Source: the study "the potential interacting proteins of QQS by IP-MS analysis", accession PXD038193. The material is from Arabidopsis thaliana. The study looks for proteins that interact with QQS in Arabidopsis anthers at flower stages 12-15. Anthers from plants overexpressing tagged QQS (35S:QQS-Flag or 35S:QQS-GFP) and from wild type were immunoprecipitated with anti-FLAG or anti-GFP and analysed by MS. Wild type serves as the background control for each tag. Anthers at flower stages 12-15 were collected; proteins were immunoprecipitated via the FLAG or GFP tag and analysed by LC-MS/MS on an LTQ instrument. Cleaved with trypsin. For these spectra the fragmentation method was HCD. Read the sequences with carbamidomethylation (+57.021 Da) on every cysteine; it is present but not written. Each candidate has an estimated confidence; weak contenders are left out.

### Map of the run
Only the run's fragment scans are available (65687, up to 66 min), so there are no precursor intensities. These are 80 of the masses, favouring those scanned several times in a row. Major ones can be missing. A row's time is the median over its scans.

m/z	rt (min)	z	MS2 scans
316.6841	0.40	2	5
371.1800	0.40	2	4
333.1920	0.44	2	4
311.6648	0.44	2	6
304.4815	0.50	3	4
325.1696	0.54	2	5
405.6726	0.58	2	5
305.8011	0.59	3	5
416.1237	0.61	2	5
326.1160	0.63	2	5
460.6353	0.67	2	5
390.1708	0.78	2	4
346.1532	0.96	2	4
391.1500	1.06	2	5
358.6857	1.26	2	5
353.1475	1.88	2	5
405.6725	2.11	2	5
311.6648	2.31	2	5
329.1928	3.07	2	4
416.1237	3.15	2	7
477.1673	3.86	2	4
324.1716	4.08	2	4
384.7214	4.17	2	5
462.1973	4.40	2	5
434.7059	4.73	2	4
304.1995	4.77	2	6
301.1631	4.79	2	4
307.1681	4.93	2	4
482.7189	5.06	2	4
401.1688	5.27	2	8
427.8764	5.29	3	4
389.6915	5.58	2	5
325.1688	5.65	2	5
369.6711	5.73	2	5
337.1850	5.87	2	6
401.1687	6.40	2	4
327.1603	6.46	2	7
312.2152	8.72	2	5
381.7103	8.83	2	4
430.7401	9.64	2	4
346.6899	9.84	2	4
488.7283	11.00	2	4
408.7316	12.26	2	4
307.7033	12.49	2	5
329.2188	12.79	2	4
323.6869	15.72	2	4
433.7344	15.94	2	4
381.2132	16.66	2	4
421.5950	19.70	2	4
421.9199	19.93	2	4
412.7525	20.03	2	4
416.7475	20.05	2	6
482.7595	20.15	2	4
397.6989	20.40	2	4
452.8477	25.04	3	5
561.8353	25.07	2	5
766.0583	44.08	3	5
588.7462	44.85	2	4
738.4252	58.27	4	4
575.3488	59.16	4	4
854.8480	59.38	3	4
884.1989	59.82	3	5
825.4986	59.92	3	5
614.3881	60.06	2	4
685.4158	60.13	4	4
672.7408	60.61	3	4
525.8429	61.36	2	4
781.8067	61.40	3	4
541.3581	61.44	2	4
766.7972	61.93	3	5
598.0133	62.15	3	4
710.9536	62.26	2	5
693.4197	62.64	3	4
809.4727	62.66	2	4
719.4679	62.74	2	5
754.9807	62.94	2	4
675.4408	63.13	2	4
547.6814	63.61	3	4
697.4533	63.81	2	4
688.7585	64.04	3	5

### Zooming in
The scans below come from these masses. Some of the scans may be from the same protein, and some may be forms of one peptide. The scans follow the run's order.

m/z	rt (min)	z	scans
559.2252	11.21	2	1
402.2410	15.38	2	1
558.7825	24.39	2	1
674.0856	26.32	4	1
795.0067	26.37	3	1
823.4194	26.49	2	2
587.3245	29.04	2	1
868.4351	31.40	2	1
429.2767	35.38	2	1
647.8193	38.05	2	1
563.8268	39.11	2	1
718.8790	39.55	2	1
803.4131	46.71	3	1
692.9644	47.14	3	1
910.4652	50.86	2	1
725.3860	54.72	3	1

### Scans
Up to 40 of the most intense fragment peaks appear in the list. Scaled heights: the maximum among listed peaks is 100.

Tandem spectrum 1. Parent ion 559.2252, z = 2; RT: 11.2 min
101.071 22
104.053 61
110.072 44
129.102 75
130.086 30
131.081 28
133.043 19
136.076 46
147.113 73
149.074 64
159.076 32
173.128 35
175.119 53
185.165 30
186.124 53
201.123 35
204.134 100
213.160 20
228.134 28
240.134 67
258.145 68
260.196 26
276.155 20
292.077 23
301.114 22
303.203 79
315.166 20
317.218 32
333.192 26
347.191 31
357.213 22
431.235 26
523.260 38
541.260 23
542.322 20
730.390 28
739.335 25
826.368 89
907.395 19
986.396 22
Call: MCSTDFNSR (confident)
From: Probable pre-mRNA-splicing factor ATP-dependent RNA helicase DEAH2 (At3g62310, Q9LZQ9) (or a close relative)
Annotation:
104.05 → imm. M
133.04 → imm. C(cam)
175.12 → y1
292.08 → b2
523.26 → y4
739.34 → y6
826.37 → y7
986.40 → y8

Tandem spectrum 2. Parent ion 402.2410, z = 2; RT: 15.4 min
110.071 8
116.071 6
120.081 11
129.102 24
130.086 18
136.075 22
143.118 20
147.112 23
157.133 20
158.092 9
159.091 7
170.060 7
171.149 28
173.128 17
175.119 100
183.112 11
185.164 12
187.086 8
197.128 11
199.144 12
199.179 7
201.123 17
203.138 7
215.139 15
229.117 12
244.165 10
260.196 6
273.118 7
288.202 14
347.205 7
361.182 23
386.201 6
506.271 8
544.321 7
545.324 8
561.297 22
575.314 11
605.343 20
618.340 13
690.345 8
Call: no peptide assigned

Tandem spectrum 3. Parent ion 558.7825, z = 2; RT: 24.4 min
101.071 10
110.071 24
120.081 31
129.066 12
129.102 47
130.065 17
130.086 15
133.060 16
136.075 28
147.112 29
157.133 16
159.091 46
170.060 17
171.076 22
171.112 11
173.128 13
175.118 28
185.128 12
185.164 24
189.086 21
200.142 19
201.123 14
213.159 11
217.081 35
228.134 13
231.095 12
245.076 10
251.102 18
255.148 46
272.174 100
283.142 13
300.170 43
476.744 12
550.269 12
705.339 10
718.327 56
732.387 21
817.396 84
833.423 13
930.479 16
Call: WLVGCTQPR (confident)
From: Probable pre-mRNA-splicing factor ATP-dependent RNA helicase DEAH2 (At3g62310, Q9LZQ9) (or a close relative)
Annotation:
101.07 → imm. Q
159.09 → imm. W
175.12 → y1
185.16 → internal-LV-CO
213.16 → internal-LV
255.15 → y2-NH3
272.17 → y2
300.17 → b2
550.27 → precursor-NH3 2+
718.33 → y6
817.40 → y7
930.48 → y8

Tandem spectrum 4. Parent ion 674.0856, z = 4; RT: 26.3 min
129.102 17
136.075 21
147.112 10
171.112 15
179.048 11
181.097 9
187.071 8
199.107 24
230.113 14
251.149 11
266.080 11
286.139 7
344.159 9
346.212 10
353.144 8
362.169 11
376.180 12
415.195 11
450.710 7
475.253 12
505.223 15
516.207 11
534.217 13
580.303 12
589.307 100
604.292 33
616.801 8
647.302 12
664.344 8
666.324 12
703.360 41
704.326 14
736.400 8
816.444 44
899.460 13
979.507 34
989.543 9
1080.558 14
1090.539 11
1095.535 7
Call: IAKPDNAGYGSVIPDAHDAESHSLTK (tentative)
From: Methionine--tRNA ligase, cytoplasmic (At4g13780, Q9SVN5), if the peptide is right
Annotation:
129.10 → y1-H2O
136.08 → imm. Y
147.11 → y1
647.30 → y12-NH3 2+
704.33 → y13 2+

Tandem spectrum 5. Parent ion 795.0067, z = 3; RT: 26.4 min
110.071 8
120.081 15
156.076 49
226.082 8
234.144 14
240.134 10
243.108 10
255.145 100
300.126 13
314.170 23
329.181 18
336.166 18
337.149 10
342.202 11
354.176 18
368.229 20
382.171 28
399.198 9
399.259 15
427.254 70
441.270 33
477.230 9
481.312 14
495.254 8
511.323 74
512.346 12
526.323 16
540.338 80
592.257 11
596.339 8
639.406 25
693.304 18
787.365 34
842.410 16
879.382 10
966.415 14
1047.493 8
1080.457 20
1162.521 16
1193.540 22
Call: YGQDACNVGDEGGFAPNVQDNR (tentative)
From: Enolase 1, chloroplastic (ENO1, Q9C9C4), if the peptide is right
Annotation:
120.08 → imm. F
842.41 → y7

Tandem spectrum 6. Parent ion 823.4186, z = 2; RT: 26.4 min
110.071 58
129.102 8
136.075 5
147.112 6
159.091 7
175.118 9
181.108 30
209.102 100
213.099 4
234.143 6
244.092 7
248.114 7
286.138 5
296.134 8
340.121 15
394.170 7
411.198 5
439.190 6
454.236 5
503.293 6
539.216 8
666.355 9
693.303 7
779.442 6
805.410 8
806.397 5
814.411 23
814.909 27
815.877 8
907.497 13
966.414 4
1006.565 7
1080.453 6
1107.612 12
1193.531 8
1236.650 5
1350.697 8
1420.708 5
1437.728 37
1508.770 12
Call: HASNETVQLYQLSR (confident)
From: Mitochondrial pyruvate carrier 1 (MPC1, Q949R9)
Annotation:
110.07 → imm. H
136.08 → imm. Y
175.12 → y1
181.11 → a2
209.10 → b2
244.09 → internal-NE
296.13 → b3
503.29 → y4
539.22 → b5
666.36 → y5
779.44 → y6
814.41 → precursor-H2O 2+
814.91 → precursor-NH3 2+
907.50 → y7
1006.57 → y8
1107.61 → y9
1236.65 → y10
1350.70 → y11
1420.71 → y12-NH3
1437.73 → y12
1508.77 → y13

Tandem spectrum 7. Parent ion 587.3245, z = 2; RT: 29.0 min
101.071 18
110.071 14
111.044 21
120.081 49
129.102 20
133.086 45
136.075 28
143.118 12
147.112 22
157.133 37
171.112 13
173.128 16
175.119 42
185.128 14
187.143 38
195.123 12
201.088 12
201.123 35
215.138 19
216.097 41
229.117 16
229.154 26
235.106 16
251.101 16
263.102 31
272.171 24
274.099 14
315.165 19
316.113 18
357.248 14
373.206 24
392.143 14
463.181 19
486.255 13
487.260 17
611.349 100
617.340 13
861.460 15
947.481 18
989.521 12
Call: AIQTTNAWLR (tentative)
From: Methionine--tRNA ligase, cytoplasmic (At4g13780, Q9SVN5), if the peptide is right
Annotation:
101.07 → imm. Q
157.13 → a2
175.12 → y1
185.13 → b2
486.26 → y8-H2O 2+
861.46 → y7
989.52 → y8

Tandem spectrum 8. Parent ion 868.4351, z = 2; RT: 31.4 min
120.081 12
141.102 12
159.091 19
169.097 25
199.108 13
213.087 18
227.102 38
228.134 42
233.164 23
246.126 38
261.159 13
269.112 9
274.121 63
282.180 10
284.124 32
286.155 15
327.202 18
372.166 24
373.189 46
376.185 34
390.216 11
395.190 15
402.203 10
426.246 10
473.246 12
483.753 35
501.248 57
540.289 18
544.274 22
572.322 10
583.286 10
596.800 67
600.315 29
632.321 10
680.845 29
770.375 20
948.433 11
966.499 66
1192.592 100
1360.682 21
Call: IFDPAPEPVTEGGPPGR (confident)
From: Probable pre-mRNA-splicing factor ATP-dependent RNA helicase DEAH2 (At3g62310, Q9LZQ9)
Annotation:
120.08 → imm. F
141.10 → internal-PA-CO
169.10 → internal-PA
199.11 → internal-PE-CO
213.09 → internal-DP
227.10 → internal-PE
233.16 → a2
261.16 → b2
284.12 → internal-DPA
376.19 → b3
395.19 → internal-PAPE
426.25 → y4
483.75 → y10 2+
540.29 → y6
544.27 → b5
596.80 → y12 2+
632.32 → y13 2+
680.85 → y14 2+
770.38 → b7
966.50 → b9
1192.59 → y12
1360.68 → y14

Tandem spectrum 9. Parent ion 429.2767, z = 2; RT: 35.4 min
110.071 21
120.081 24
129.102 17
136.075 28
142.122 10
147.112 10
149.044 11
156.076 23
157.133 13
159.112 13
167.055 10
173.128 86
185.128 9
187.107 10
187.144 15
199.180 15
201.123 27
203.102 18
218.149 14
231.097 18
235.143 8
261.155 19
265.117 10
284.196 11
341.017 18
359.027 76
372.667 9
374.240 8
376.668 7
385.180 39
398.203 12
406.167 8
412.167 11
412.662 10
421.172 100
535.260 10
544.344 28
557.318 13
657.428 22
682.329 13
Call: SLIGLINK (leaning)
Annotation:
129.10 → y1-H2O
147.11 → y1
173.13 → a2
201.12 → b2
261.16 → y2
284.20 → internal-LIG
374.24 → y3
544.34 → y5
657.43 → y6

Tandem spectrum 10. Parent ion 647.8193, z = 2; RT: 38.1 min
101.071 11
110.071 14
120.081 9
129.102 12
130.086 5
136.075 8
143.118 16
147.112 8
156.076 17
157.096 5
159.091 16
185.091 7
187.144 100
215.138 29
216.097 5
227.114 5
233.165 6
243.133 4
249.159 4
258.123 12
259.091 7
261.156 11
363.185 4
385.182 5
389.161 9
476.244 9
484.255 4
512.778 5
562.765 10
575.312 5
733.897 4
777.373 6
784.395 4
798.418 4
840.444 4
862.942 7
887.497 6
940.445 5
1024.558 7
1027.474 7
Call: GIPSYWIDSEK (confident)
From: 4-hydroxy-3-methylbut-2-enyl diphosphate reductase, chloroplastic (ISPH, Q94B35)
Annotation:
129.10 → y1-H2O
130.09 → y1-NH3
136.08 → imm. Y
143.12 → a2
147.11 → y1
159.09 → imm. W
363.19 → y3
562.77 → y9 2+
777.37 → y6
940.45 → y7
1027.47 → y8

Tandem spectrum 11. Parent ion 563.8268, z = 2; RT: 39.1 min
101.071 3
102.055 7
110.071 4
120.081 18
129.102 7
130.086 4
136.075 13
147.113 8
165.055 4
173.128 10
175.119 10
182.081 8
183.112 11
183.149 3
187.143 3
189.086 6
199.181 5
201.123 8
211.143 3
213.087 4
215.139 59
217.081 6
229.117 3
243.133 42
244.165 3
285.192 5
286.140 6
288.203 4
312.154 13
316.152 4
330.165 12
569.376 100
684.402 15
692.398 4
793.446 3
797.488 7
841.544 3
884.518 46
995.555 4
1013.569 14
Call: IESLDPALLR (confident)
From: 26S proteasome regulatory subunit 4 homolog A (RPT2A, Q9SZD4) (or a close relative)
Annotation:
102.06 → imm. E
173.13 → internal-SL-CO
175.12 → y1
183.11 → internal-SL-H2O
189.09 → internal-ES-CO
201.12 → internal-SL
213.09 → internal-DP
215.14 → a2
217.08 → internal-ES
229.12 → internal-LD
243.13 → b2
285.19 → y5 2+
288.20 → y2
312.15 → b3-H2O
316.15 → internal-SLD
330.17 → b3
569.38 → y5
684.40 → y6
797.49 → y7
884.52 → y8
995.56 → y9-H2O
1013.57 → y9

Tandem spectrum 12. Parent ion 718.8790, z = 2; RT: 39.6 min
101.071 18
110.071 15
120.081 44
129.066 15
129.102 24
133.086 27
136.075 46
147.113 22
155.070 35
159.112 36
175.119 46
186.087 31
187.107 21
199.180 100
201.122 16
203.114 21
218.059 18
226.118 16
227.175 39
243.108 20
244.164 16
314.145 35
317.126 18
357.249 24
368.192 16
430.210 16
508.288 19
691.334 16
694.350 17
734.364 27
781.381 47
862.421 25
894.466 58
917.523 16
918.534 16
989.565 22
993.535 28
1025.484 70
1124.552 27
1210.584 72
Call: IIGCVLSADVYAR (confident)
From: Methionine--tRNA ligase, cytoplasmic (At4g13780, Q9SVN5)
Annotation:
136.08 → imm. Y
175.12 → y1
199.18 → a2
227.18 → b2
317.13 → internal-GCV
430.21 → internal-IGCV
508.29 → y4
694.35 → y6
781.38 → y7
894.47 → y8
993.54 → y9
1210.58 → y11

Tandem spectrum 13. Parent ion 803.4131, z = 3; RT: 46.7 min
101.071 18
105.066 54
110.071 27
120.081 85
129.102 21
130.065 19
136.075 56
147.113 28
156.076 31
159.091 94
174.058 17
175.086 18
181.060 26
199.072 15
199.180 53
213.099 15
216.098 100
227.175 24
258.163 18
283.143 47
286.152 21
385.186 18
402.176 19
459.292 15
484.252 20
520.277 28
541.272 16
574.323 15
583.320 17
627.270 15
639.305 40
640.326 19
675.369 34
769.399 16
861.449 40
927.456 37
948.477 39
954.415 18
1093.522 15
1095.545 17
Call: LLTNRPEVSDTSFSWTDLQAK (fairly confident)
From: Methionine--tRNA ligase, cytoplasmic (At4g13780, Q9SVN5)
Annotation:
101.07 → imm. Q
120.08 → imm. F
129.10 → y1-H2O
147.11 → y1
159.09 → imm. W
199.18 → a2
227.18 → b2
459.29 → y4
574.32 → y5
675.37 → y6
861.45 → y7
948.48 → y8
1095.55 → y9

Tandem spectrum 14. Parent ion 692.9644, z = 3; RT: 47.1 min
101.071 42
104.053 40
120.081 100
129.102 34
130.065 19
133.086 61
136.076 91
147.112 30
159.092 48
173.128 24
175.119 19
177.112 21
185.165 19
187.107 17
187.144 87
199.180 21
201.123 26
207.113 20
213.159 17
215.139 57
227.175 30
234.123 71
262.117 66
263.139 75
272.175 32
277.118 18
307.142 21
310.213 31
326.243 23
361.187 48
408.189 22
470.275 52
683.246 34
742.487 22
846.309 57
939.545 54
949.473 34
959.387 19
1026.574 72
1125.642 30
Call: WLSENTMQQLYCDTCK (fairly confident)
From: Methionine--tRNA ligase, cytoplasmic (At4g13780, Q9SVN5)
Annotation:
101.07 → imm. Q
104.05 → imm. M
129.10 → y1-H2O
136.08 → imm. Y
147.11 → y1
159.09 → imm. W
272.18 → a2
307.14 → y2
408.19 → y3
683.25 → y5
846.31 → y6
959.39 → y7

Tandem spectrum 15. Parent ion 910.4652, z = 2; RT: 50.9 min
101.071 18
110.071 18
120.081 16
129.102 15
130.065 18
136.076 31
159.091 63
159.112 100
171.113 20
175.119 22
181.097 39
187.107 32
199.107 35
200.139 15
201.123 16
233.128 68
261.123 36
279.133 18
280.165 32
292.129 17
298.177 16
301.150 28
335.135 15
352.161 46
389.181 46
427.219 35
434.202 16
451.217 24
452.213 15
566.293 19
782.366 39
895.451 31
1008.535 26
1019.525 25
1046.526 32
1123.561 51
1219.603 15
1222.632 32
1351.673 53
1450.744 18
Call: GNPTVEVDLITDDLYR (fairly confident)
From: Enolase 1, chloroplastic (ENO1, Q9C9C4)
Annotation:
136.08 → imm. Y
175.12 → y1
280.17 → internal-PTV-H2O
298.18 → internal-PTV
352.16 → b4-H2O
427.22 → internal-PTVE
452.21 → b5-NH3
566.29 → y4
782.37 → y6
895.45 → y7
1008.54 → y8
1123.56 → y9
1222.63 → y10
1351.67 → y11
1450.74 → y12

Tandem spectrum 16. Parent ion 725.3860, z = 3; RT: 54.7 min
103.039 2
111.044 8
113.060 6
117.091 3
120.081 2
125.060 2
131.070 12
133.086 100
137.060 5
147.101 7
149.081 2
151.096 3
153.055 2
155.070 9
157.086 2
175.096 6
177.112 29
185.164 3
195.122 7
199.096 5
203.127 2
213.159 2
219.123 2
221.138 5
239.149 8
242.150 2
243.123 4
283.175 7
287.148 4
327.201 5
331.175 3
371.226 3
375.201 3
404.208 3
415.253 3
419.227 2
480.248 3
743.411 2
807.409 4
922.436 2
Call: VLSVVGILQDEVDPMVSVM[Oxidation]K (tentative)
From: 26S proteasome regulatory subunit 4 homolog A (RPT2A, Q9SZD4) (or a close relative), if the peptide is right
Annotation:
185.16 → a2
213.16 → b2
404.21 → y7 2+
480.25 → y4
743.41 → y7-CH4SO
807.41 → y7
922.44 → y8

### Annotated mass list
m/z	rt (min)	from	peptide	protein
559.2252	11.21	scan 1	MCSTDFNSR	At3g62310 (or a close relative)
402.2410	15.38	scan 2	unknown	-
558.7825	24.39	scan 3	WLVGCTQPR	At3g62310 (or a close relative)
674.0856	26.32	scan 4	IAKPDNAGYGSVIPDAHDAESHSLTK (uncertain)	At4g13780, if the peptide is right
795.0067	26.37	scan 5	YGQDACNVGDEGGFAPNVQDNR (uncertain)	ENO1, if the peptide is right
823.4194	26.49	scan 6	HASNETVQLYQLSR	MPC1
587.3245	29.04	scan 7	AIQTTNAWLR (only a guess)	At4g13780, if the peptide is right
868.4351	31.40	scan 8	IFDPAPEPVTEGGPPGR	At3g62310
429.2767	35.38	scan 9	SLIGLINK (uncertain)	-
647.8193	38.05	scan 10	GIPSYWIDSEK	ISPH
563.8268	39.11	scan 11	IESLDPALLR	RPT2A (or a close relative)
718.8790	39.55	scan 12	IIGCVLSADVYAR	At4g13780
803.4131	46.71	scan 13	LLTNRPEVSDTSFSWTDLQAK	At4g13780
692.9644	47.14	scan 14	WLSENTMQQLYCDTCK	At4g13780
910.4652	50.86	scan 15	GNPTVEVDLITDDLYR	ENO1
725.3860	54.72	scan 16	VLSVVGILQDEVDPMVSVM[Oxidation]K (uncertain)	RPT2A (or a close relative), if the peptide is right

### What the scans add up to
- Scans 1, 3 and 8: 3 peptides of Probable pre-mRNA-splicing factor ATP-dependent RNA helicase DEAH2 (At3g62310, Q9LZQ9). These scans cover residues 113-121, 326-342 and 602-610 of its 726 residues. 2 of the peptides could also come from a close relative.
- Scans 12, 13 and 14: 3 peptides of Methionine--tRNA ligase, cytoplasmic (At4g13780, Q9SVN5). These scans cover residues 37-49, 131-146 and 376-396 of its 797 residues. Scans 4 and 7 may belong here too.